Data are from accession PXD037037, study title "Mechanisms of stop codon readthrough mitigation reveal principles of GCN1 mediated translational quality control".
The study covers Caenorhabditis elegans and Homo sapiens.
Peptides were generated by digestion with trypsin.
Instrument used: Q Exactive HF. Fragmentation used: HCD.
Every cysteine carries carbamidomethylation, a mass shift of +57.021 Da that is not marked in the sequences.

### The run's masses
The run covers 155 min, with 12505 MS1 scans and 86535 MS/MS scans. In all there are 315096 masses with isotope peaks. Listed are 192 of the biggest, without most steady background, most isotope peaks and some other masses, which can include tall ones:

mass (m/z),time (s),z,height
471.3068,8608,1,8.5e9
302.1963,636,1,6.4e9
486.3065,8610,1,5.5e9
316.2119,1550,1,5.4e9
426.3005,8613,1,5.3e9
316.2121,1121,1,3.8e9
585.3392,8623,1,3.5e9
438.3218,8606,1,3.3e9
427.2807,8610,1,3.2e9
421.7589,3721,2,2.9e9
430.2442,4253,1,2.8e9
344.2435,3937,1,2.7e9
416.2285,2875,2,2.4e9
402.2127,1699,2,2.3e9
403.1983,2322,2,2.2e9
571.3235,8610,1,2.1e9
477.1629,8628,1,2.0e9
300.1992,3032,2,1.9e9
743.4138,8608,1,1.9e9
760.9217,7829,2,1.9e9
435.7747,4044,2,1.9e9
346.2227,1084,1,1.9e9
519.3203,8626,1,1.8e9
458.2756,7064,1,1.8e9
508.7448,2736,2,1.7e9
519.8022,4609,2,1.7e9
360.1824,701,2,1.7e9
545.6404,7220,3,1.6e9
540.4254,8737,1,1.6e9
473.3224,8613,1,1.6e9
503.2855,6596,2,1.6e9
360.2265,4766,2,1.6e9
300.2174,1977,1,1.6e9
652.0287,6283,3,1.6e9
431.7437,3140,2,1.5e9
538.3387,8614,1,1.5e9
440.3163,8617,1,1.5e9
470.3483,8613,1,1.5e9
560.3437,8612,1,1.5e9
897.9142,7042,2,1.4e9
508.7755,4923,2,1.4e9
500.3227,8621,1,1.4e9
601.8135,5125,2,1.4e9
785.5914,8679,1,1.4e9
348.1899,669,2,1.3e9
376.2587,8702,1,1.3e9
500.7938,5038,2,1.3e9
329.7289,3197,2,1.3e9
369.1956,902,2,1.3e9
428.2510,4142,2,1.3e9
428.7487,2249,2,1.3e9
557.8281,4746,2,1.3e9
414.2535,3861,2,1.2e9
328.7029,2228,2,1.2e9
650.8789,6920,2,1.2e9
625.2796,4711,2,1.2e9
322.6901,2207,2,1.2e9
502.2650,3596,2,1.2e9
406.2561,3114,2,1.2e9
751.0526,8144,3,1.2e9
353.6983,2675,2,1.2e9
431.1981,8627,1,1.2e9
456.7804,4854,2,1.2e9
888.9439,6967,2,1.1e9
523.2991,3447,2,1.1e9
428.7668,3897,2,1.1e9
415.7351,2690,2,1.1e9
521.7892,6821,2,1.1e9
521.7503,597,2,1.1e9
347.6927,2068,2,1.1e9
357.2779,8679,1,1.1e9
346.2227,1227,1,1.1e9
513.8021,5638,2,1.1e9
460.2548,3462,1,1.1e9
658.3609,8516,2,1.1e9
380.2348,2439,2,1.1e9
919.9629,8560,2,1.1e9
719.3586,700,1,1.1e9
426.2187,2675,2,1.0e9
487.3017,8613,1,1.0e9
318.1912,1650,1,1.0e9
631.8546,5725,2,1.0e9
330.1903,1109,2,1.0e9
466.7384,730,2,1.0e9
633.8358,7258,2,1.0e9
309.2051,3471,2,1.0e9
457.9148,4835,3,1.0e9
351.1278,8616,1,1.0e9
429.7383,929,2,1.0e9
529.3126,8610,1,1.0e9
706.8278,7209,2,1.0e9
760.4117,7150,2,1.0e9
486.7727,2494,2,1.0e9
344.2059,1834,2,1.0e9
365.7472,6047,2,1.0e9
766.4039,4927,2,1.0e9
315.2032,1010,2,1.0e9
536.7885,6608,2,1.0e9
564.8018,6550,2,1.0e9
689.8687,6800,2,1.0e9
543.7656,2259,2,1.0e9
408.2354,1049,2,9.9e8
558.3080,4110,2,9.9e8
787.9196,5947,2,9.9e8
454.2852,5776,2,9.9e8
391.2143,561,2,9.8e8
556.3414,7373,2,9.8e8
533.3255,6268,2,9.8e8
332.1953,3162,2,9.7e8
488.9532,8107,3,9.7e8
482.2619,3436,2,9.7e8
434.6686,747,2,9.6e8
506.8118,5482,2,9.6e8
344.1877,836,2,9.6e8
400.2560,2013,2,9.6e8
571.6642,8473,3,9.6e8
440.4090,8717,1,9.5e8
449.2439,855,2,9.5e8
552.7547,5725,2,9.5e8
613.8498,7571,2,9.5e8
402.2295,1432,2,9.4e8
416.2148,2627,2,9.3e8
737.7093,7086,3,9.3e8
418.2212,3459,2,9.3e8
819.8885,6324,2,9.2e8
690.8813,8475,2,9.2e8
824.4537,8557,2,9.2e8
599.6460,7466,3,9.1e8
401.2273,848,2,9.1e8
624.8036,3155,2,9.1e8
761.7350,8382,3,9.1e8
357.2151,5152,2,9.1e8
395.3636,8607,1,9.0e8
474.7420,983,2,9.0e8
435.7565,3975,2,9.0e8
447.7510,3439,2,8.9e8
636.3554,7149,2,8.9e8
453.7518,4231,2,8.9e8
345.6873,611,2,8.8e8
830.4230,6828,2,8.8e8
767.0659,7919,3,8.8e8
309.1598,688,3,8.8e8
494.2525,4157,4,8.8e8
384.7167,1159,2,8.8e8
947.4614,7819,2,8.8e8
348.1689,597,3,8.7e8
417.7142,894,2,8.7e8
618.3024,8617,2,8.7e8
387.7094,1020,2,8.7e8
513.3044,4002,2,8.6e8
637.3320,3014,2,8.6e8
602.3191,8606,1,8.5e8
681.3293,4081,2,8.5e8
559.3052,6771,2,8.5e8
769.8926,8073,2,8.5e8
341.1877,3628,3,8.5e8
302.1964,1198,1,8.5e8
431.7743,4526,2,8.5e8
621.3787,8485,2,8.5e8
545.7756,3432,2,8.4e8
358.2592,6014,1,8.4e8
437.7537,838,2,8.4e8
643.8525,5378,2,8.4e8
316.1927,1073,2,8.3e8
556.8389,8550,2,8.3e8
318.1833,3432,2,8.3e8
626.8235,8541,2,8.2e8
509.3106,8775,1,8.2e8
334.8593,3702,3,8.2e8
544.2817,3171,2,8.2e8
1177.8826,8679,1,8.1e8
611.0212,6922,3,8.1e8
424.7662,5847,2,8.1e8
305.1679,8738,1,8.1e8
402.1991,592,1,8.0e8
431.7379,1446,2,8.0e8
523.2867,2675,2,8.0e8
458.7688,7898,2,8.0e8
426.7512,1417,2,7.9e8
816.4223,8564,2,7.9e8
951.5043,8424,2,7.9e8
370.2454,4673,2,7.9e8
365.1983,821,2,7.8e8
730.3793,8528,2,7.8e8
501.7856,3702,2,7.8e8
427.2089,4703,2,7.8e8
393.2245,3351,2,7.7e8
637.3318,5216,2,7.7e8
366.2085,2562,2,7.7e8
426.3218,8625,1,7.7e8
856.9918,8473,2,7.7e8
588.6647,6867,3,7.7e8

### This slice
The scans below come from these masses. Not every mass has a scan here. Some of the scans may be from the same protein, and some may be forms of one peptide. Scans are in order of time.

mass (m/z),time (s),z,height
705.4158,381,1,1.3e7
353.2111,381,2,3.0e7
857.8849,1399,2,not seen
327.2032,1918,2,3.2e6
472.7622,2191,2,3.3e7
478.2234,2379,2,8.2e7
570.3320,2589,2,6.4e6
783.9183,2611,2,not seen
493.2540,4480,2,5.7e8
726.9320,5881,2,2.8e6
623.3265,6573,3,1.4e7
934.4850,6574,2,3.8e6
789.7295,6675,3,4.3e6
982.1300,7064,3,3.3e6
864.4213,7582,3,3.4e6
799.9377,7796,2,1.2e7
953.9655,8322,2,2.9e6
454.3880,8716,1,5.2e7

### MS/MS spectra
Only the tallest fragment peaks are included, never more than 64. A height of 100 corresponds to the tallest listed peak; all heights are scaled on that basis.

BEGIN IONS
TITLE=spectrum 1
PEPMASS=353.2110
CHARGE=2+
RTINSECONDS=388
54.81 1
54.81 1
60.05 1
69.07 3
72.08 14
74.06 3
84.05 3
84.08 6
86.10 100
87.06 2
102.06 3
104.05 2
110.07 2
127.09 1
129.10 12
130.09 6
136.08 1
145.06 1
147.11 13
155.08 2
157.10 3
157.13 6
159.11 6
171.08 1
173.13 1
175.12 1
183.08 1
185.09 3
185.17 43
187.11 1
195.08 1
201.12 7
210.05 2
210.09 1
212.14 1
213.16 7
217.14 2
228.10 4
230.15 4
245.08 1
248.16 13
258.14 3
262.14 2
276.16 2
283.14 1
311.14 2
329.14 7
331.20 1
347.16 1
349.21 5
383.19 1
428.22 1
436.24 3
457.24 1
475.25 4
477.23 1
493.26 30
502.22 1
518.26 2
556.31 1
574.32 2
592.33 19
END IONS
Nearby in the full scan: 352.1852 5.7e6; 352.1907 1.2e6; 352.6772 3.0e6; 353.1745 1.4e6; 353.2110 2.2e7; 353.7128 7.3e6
Top candidate: IVGSTTK
ID confidence: high
Protein: Probable glycerol-3-phosphate dehydrogenase 2 (gpdh-2, P34517)
Peak labels: immonium S = 60.05, immonium V = 72.08, immonium T = 74.06, immonium K-NH3 = 84.08, immonium L/I = 86.10, y1-H2O = 129.10, y1-NH3 = 130.09, int GS = 145.06, y1 = 147.11, int VG = 157.10, a2 = 185.17, b2 = 213.16, y2-H2O = 230.15, y2 = 248.16, y3-H2O = 331.20, int GSTT = 347.16, y3 = 349.21, y4 = 436.24, y5-H2O = 475.25, y5 = 493.26, y6-H2O = 574.32, y6 = 592.33

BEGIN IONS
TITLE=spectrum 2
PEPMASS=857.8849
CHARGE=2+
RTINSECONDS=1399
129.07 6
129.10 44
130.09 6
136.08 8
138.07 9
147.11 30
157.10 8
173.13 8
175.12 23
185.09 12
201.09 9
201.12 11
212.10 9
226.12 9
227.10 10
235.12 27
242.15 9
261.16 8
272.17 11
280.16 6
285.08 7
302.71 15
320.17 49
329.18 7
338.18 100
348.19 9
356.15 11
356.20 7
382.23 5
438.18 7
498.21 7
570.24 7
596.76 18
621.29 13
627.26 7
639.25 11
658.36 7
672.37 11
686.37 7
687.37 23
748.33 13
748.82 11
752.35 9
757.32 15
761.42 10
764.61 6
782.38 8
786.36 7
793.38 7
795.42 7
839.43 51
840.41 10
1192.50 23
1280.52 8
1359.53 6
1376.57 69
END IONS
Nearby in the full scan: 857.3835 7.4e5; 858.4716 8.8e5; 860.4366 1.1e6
Top candidate: SLHPSPEESEGTDSNK at M+1
ID confidence: fairly high
Protein: Ubiquitin carboxyl-terminal hydrolase cyk-3 (cyk-3, Q8WT44)
Peak labels: y1-H2O = 129.10, y1-NH3 = 130.09, y1 = 147.11, int PS-CO = 157.10, a2 = 173.13, int PS = 185.09, b2 = 201.12, int PE = 227.10, int HP = 235.12, y2 = 261.16, b3-H2O = 320.17, b3 = 338.18, y3 = 348.19, int PEE = 356.15, y11++ = 596.76, y6 = 621.29, int PSPEES = 627.26, y14-H2O++ = 748.33, y14-NH3++ = 748.82, y14++ = 757.32, y11 = 1192.50, y13-NH3 = 1359.53, y13 = 1376.57

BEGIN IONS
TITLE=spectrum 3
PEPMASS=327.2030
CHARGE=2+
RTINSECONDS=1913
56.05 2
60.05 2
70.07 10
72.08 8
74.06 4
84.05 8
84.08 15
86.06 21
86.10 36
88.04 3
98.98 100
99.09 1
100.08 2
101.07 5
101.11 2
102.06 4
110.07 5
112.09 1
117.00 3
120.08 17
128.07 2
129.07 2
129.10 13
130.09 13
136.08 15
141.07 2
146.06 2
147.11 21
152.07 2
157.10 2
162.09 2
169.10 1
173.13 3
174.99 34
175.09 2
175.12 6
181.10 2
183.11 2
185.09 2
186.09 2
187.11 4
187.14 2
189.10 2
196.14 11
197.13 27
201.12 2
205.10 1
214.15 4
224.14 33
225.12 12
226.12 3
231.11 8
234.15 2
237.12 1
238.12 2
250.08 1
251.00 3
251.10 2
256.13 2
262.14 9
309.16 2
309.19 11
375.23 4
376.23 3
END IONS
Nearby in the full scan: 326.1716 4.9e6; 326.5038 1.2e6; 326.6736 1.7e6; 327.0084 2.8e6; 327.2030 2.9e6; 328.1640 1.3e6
Top candidate: no peptide assigned

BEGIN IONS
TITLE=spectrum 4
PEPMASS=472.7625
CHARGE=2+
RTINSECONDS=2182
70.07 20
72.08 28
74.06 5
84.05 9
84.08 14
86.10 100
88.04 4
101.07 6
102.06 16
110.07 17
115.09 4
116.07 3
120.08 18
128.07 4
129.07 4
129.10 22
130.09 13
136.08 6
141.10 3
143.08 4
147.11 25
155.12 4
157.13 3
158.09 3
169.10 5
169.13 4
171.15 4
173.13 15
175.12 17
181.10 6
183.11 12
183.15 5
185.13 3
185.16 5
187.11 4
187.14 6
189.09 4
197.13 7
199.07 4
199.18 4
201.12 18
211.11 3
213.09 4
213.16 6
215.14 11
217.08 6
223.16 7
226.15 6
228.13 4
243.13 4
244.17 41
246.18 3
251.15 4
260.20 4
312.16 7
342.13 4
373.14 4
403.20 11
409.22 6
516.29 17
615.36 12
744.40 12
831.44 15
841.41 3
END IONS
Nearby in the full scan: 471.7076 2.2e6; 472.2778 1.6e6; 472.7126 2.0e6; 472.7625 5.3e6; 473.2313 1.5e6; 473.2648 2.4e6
Top candidate: LSEVINNR
ID confidence: high
Protein: Probable glycerol-3-phosphate dehydrogenase 2 (gpdh-2, P34517)
Peak labels: immonium V = 72.08, immonium E-H2O = 84.05, immonium L/I = 86.10, immonium E = 102.06, y1-NH3 = 158.09, a2 = 173.13, y1 = 175.12, b2-H2O = 183.11, int VI-CO = 185.16, int SE-CO = 189.09, int SE-H2O = 199.07, b2 = 201.12, int VI = 213.16, int SE = 217.08, int IN = 228.13, b3-H2O = 312.16, y3 = 403.20, y4 = 516.29, y5 = 615.36, y6 = 744.40, y7 = 831.44

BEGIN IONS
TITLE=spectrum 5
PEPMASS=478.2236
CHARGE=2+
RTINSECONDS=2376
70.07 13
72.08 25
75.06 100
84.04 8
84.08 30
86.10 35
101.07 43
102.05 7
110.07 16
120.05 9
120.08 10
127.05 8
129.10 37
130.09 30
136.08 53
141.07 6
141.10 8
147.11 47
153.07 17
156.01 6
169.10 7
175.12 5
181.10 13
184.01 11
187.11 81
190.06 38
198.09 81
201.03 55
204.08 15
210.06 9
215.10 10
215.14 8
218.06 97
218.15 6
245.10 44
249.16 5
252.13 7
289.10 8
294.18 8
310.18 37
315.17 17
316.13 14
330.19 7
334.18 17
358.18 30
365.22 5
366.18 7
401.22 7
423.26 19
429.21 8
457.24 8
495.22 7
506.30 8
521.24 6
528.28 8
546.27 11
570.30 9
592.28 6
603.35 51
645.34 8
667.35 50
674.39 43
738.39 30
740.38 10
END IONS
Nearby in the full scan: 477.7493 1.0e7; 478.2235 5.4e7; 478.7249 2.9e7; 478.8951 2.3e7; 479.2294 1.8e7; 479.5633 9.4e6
Top candidate: GCAPM[Oxidation]IYK
ID confidence: high
Protein: Phosphate carrier protein, mitochondrial (F01G4.6, P40614)
Peak labels: immonium P = 70.07, immonium K-NH3 = 84.08, immonium L/I = 86.10, y1-H2O = 129.10, y1-NH3 = 130.09, immonium Y = 136.08, y1 = 147.11, a2 = 190.06, b2 = 218.06, b3 = 289.10, y2 = 310.18, int APM[Oxidation] = 316.13, y5++ = 334.18, int PM[Oxidation]I = 358.18, y3 = 423.26, y4-CH4SO = 506.30, int PM[Oxidation]IY = 521.24, y4 = 570.30, y5-CH4SO = 603.35, y5 = 667.35, y6-CH4SO = 674.39, y6 = 738.39

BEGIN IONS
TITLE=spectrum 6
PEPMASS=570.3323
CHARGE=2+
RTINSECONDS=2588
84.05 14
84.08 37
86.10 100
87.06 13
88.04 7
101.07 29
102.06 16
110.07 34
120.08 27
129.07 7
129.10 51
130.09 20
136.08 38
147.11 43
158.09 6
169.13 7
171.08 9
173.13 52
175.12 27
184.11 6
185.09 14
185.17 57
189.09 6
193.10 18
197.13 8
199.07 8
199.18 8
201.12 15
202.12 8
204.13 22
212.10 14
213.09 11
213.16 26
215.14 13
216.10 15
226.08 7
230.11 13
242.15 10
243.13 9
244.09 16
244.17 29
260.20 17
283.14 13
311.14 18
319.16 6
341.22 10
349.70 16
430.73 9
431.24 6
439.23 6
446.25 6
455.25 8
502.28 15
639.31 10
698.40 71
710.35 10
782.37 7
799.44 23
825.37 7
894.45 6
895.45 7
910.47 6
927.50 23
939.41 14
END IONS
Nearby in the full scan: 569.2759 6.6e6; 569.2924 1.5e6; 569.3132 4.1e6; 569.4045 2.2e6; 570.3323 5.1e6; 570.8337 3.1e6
Top candidate: VIQTPVAQQR
ID confidence: high
Protein: Prion-like-(Q/N-rich)-domain-bearing protein (pqn-53, Q21793)
Peak labels: immonium Q-NH3 = 84.05, immonium L/I = 86.10, immonium Q = 101.07, y1-NH3 = 158.09, y1 = 175.12, a2 = 185.17, b2 = 213.16, b3 = 341.22, y6++ = 349.70, y3 = 431.24, y8-H2O++ = 455.25, y4 = 502.28, y6 = 698.40, y7 = 799.44, y8-NH3 = 910.47, y8 = 927.50
Likely co-fragmented peptide: SLNDAAETYR, charge 2, m/z 570.27; its peaks: b2 = 201.12, y3 = 439.23, y5 = 639.31, y6 = 710.35, y7 = 825.37, y8 = 939.41

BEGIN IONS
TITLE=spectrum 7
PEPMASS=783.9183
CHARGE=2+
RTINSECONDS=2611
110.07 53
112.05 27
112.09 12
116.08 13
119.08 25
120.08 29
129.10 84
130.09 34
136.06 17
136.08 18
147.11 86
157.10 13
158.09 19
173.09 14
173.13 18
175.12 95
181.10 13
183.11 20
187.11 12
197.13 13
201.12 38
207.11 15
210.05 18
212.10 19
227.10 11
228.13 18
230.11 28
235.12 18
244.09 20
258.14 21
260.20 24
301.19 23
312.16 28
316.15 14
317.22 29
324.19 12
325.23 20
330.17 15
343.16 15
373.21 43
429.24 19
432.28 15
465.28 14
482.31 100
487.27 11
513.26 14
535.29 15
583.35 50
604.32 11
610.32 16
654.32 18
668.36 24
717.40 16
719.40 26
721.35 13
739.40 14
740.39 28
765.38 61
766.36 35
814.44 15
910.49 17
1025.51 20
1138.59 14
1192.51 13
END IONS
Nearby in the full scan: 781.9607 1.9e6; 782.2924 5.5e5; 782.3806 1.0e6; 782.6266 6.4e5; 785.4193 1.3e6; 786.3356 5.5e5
Relative to scan 4, the neutral mass is about 622.31 Da heavier. Recurring here: that scan's b2. Shifted by that mass: that scan's y3 to 1025.51 (y8 here), y4 to 1138.59 (y9 here).
Top candidate: LSEVIN[Deamidated]NRHENIK
ID confidence: fairly high
Protein: Probable glycerol-3-phosphate dehydrogenase 2 (gpdh-2, P34517)
Peak labels: immonium H = 110.07, immonium R-NH3 = 112.09, y1-H2O = 129.10, y1-NH3 = 130.09, y1 = 147.11, a2 = 173.13, b2-H2O = 183.11, b2 = 201.12, y2 = 260.20, b3-H2O = 312.16, int SEV = 316.15, b3 = 330.17, int IN[Deamidated]N = 343.16, b4 = 429.24, y8++ = 513.26, b11++ = 654.32, y7 = 910.49, y8 = 1025.51, y9 = 1138.59

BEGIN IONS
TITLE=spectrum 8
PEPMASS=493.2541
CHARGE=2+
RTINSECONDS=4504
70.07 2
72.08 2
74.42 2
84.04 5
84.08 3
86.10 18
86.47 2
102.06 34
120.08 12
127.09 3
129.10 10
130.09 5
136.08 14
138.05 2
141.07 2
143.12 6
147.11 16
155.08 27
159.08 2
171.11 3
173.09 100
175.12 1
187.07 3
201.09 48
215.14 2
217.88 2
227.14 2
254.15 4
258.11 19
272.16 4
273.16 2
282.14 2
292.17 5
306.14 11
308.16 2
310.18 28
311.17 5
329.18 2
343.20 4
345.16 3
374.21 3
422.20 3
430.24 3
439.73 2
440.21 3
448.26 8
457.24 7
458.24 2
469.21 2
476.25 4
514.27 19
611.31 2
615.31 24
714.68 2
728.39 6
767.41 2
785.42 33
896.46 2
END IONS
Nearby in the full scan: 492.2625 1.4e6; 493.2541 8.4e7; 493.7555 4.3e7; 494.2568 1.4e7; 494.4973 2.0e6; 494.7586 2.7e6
Top candidate: AEGLTGFYK
ID confidence: high
Protein: Phosphate carrier protein, mitochondrial (F01G4.6, P40614)
Peak labels: immonium E-H2O = 84.04, immonium K-NH3 = 84.08, immonium L/I = 86.10, immonium E = 102.06, immonium F = 120.08, y1-H2O = 129.10, y1-NH3 = 130.09, immonium Y = 136.08, int TG-H2O = 141.07, int GL-CO = 143.12, y1 = 147.11, int TG = 159.08, int GL = 171.11, a2 = 173.09, int EG = 187.07, b2 = 201.09, int LT = 215.14, int GLT-H2O = 254.15, b3 = 258.11, int GLT = 272.16, y2-H2O = 292.17, int TGF = 306.14, y5++ = 308.16, y2 = 310.18, int GLTG = 329.18, y3 = 457.24, int TGFY = 469.21, y4 = 514.27, y5 = 615.31, y6 = 728.39, y7-H2O = 767.41, y7 = 785.42, y8-H2O = 896.46

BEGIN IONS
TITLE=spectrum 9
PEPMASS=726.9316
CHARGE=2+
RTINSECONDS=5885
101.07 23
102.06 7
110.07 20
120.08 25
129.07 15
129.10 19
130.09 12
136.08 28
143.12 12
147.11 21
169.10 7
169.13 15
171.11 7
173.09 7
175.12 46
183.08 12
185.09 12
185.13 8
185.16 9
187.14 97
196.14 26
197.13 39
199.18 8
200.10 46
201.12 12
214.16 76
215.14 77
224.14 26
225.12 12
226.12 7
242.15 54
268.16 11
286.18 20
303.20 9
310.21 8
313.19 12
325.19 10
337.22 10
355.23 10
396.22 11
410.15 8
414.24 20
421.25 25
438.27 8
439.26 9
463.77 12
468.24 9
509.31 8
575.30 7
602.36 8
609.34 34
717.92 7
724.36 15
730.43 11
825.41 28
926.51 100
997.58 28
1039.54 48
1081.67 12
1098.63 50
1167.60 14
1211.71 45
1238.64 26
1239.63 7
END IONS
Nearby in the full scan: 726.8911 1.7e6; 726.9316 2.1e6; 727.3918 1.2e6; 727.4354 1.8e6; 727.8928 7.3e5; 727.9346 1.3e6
Top candidate: QIITAPVQSQVIR
ID confidence: high
Protein: Prion-like-(Q/N-rich)-domain-bearing protein (pqn-53, Q21793)
Peak labels: a1 = 101.07, y1 = 175.12, a2 = 214.16, b2-H2O = 224.14, b2-NH3 = 225.12, b2 = 242.15, int APV = 268.16, int PVQ = 325.19, b3-H2O = 337.22, b3 = 355.23, int APVQ = 396.22, b4-H2O = 438.27, b4-NH3 = 439.26, y8++ = 463.77, b5-H2O = 509.31, y5 = 602.36, parent-H2O++ = 717.92, y9 = 997.58, y10 = 1098.63, y11 = 1211.71
Likely co-fragmented peptide: TLAQITTDSAIYR, charge 2, m/z 726.89; its peaks: b2 = 215.14, b3 = 286.18, b4 = 414.24, y5 = 609.34, y6 = 724.36, y7 = 825.41, y9 = 1039.54, y10 = 1167.60, y11 = 1238.64

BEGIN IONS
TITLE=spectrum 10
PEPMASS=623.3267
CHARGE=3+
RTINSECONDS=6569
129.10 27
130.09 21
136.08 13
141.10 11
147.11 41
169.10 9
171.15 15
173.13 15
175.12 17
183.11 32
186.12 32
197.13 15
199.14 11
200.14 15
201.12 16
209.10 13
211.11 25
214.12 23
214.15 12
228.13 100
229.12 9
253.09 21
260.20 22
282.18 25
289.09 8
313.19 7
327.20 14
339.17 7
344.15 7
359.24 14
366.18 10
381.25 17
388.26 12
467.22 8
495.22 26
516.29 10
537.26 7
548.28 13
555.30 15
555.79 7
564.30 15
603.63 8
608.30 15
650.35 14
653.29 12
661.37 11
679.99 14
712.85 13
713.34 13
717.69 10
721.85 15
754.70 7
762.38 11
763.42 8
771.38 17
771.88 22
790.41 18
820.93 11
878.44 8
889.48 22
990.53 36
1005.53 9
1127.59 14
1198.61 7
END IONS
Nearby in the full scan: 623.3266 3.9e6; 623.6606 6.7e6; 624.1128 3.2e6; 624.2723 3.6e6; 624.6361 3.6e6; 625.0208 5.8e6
Top candidate: INVVEDAHTVELCGALK
ID confidence: high
Protein: Probable glycerol-3-phosphate dehydrogenase 2 (gpdh-2, P34517)
Peak labels: y1-H2O = 129.10, y1-NH3 = 130.09, y1 = 147.11, int VV-CO = 171.15, int TV-CO = 173.13, int TV-H2O = 183.11, int NV-CO = 186.12, int VV = 199.14, a2 = 200.14, int TV = 201.12, int AH = 209.10, b2-NH3 = 211.11, int NV = 214.12, b2 = 228.13, int VE = 229.12, y2 = 260.20, int CGA = 289.09, int NVV = 313.19, b3 = 327.20, int VED = 344.15, y4 = 388.26, int HTVE = 467.22, y5 = 548.28, y10-H2O++ = 555.30, y10-NH3++ = 555.79, y10++ = 564.30, y6 = 661.37, y13-H2O++ = 712.85, y13-NH3++ = 713.34, y13++ = 721.85, y14-H2O++ = 762.38, y14++ = 771.38, y14++ 13C = 771.88, y7 = 790.41, y15++ = 820.93, b8 = 878.44, y8 = 889.48, y9 = 990.53, y10 = 1127.59, y11 = 1198.61

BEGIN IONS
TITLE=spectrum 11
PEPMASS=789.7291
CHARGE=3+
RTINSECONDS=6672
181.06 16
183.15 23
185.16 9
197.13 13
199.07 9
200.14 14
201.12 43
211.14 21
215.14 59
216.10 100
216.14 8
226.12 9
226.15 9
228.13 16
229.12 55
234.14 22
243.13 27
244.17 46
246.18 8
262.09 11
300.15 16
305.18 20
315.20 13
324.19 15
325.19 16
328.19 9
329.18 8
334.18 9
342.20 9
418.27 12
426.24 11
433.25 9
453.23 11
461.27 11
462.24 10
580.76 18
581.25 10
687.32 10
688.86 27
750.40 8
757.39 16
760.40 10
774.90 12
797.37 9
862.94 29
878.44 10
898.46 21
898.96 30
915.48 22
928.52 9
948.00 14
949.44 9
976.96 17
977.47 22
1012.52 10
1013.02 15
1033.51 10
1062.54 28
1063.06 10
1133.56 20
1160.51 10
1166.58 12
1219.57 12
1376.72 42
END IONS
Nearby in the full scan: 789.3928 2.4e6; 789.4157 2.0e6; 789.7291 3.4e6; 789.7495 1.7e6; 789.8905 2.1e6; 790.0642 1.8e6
Top candidate: not identified

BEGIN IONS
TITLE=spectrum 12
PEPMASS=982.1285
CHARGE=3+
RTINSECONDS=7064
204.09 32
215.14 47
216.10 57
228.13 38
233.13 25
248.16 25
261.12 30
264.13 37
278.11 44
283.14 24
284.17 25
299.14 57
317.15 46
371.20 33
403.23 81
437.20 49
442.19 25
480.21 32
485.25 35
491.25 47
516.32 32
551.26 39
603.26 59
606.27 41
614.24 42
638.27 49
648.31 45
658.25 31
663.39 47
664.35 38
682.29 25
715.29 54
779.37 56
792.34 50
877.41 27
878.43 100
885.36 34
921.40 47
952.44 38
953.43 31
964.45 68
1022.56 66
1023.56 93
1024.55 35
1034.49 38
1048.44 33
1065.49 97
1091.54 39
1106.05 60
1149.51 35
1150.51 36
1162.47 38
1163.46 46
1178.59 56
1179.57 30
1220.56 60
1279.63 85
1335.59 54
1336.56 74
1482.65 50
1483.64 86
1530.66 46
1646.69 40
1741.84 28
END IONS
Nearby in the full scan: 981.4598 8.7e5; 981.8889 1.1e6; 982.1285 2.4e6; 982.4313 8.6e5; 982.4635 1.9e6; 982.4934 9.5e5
Top candidate: no peptide assigned

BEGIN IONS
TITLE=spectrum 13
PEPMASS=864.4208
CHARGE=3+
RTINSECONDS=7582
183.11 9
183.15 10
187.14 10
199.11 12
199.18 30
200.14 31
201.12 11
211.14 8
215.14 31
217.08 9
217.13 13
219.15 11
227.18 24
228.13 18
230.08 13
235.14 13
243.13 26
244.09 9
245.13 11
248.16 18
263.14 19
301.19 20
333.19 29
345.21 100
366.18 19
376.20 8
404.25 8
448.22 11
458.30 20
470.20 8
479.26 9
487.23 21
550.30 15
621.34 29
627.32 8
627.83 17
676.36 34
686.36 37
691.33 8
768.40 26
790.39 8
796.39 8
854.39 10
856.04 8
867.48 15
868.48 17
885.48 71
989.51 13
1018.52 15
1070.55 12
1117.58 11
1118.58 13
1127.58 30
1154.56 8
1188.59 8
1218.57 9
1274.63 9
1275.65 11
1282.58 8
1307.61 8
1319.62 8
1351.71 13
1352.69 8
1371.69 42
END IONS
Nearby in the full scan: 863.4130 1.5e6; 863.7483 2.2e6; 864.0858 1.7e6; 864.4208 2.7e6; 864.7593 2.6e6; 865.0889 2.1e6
Top candidate: ELLNGQSAQGPLTAEEVYLM[Oxidation]M[Oxidation]HK
ID confidence: low
Protein: Probable glycerol-3-phosphate dehydrogenase 2 (gpdh-2, P34517), if the peptide is right
Peak labels: a2 = 215.14, b2 = 243.13, y5 = 691.33, y6-CH4SO = 790.39, b8-NH3 = 796.39, y6 = 854.39, y10 = 1282.58

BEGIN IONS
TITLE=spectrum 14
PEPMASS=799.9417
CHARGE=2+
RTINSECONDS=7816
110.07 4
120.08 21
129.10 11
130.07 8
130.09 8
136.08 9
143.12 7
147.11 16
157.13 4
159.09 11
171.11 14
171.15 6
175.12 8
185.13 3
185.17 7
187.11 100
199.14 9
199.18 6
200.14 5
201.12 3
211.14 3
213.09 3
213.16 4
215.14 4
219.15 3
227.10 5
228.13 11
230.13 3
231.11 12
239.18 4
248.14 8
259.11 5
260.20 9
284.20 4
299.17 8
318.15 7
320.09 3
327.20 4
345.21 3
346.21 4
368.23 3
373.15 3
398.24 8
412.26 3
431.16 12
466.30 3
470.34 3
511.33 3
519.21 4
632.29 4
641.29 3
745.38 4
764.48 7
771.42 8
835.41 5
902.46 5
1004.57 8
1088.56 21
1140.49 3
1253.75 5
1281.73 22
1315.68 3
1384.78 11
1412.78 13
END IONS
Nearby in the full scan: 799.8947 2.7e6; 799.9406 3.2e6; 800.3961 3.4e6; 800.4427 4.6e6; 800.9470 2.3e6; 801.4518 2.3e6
Top candidate: VALNLPRPPPPEMPA
ID confidence: high
Protein: Phosphate carrier protein, mitochondrial (F01G4.6, P40614)
Peak labels: a2 = 143.12, int AL-CO = 157.13, b2 = 171.11, int AL = 185.13, y2 = 187.11, int LN-CO = 200.14, int LP = 211.14, int PE = 227.10, int LN = 228.13, b3 = 284.20, int ALN = 299.17, y3 = 318.15, b4 = 398.24, int ALNL = 412.26, b5 = 511.33, y6 = 641.29, b7 = 764.48, y8 = 835.41, y10 = 1088.56, a12 = 1253.75, b12 = 1281.73, y12 = 1315.68, a13 = 1384.78, b13 = 1412.78

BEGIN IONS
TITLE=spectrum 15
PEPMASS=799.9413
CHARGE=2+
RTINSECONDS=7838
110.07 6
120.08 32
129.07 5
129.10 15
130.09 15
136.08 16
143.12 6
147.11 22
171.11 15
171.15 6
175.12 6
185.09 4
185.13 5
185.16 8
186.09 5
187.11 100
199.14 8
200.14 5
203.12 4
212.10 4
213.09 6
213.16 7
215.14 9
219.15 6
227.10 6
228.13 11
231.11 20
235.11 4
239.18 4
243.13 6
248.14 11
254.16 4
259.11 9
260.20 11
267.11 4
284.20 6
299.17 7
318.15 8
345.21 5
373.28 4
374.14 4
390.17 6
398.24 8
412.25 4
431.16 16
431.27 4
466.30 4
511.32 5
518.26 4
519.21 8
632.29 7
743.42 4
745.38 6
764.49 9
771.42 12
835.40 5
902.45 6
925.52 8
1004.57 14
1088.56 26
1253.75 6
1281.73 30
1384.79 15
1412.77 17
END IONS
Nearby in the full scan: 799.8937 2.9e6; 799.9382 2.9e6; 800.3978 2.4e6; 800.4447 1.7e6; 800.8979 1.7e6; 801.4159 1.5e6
Same precursor as scan 14 and at about the same time. The peaks in common include that scan's b4, b5, b12, b13, y2, y3, y8 and y10.
Top candidate: VALNLPRPPPPEMPA
ID confidence: high
Protein: Phosphate carrier protein, mitochondrial (F01G4.6, P40614)
Peak labels: a2 = 143.12, b2 = 171.11, y2 = 187.11, b3 = 284.20, int ALN = 299.17, y3 = 318.15, b4 = 398.24, int ALNL = 412.25, b8++ = 431.27, b5 = 511.32, int PPPPE = 518.26, y8 = 835.40, y10 = 1088.56, b12 = 1281.73, a13 = 1384.79, b13 = 1412.77

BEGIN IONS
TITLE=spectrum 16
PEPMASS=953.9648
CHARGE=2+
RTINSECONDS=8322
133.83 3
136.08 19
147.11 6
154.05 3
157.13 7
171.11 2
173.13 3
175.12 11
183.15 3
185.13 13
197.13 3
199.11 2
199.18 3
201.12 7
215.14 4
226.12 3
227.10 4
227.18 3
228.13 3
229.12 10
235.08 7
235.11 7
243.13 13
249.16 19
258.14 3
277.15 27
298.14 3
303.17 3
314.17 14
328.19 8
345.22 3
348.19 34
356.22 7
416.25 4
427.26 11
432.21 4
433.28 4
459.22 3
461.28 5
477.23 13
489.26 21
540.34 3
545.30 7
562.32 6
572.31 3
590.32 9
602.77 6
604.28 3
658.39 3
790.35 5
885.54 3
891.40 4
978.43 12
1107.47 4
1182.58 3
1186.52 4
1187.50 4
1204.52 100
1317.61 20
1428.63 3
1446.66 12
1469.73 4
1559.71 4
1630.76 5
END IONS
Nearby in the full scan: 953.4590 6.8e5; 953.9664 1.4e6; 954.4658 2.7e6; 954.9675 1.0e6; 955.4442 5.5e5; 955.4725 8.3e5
Top candidate: LYALELPESTGEDQWR
ID confidence: high
Protein: Ubiquitin carboxyl-terminal hydrolase cyk-3 (cyk-3, Q8WT44)
Peak labels: immonium Y = 136.08, int AL-CO = 157.13, y1 = 175.12, int AL = 185.13, int PE-CO = 199.11, int LE-CO = 215.14, int PE = 227.10, int LE = 243.13, a2 = 249.16, b2 = 277.15, int ALE = 314.17, b3 = 348.19, int LEL = 356.22, int ALEL = 427.26, a4 = 433.28, b4 = 461.28, int YALE = 477.23, y3 = 489.26, a5 = 562.32, b5-H2O = 572.31, b5 = 590.32, y10++ = 602.77, y4 = 604.28, y6 = 790.35, y7 = 891.40, y8 = 978.43, y9 = 1107.47, y10-H2O = 1186.52, y10-NH3 = 1187.50, y10 = 1204.52, y11 = 1317.61, y12-H2O = 1428.63, y12 = 1446.66, y14 = 1630.76

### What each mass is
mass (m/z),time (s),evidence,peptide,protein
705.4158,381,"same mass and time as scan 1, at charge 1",IVGSTTK,gpdh-2
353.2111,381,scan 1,IVGSTTK,gpdh-2
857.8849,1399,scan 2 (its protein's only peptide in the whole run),SLHPSPEESEGTDSNK at M+1,cyk-3 (rests on one peptide)
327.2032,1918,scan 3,no label,-
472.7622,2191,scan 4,LSEVINNR,gpdh-2
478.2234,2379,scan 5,GCAPM[Oxidation]IYK,F01G4.6
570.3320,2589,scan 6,VIQTPVAQQR,pqn-53
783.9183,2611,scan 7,LSEVIN[Deamidated]NRHENIK,gpdh-2
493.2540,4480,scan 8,AEGLTGFYK,F01G4.6
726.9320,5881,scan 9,QIITAPVQSQVIR,pqn-53
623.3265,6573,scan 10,INVVEDAHTVELCGALK,gpdh-2
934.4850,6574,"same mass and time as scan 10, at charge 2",INVVEDAHTVELCGALK,gpdh-2
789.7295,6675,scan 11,no label,-
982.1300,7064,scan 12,no label,-
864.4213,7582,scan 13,ELLNGQSAQGPLTAEEVYLM[Oxidation]M[Oxidation]HK (uncertain),"gpdh-2, if the peptide is right"
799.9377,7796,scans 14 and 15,VALNLPRPPPPEMPA,F01G4.6
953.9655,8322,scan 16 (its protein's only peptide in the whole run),LYALELPESTGEDQWR,cyk-3 (rests on one peptide)
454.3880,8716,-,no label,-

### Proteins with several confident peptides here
- Scans 1, 4, 7 and 10: 4 peptides of Probable glycerol-3-phosphate dehydrogenase 2 (gpdh-2, P34517). These scans cover residues 53-59, 83-95 and 232-248 of its 392 residues. Scan 13 may belong here too.
- Scans 2 and 16: 2 peptides of Ubiquitin carboxyl-terminal hydrolase cyk-3 (cyk-3, Q8WT44). These scans cover residues 684-699 and 857-872 of its 1178 residues.
- Scans 5, 8, 14 and 15: 3 peptides of Phosphate carrier protein, mitochondrial (F01G4.6, P40614). These scans cover residues 180-196 and 316-330 of its 340 residues.
- Scans 6 and 9: 2 peptides of Prion-like-(Q/N-rich)-domain-bearing protein (pqn-53, Q21793). These scans cover residues 191-203 and 271-280 of its 361 residues.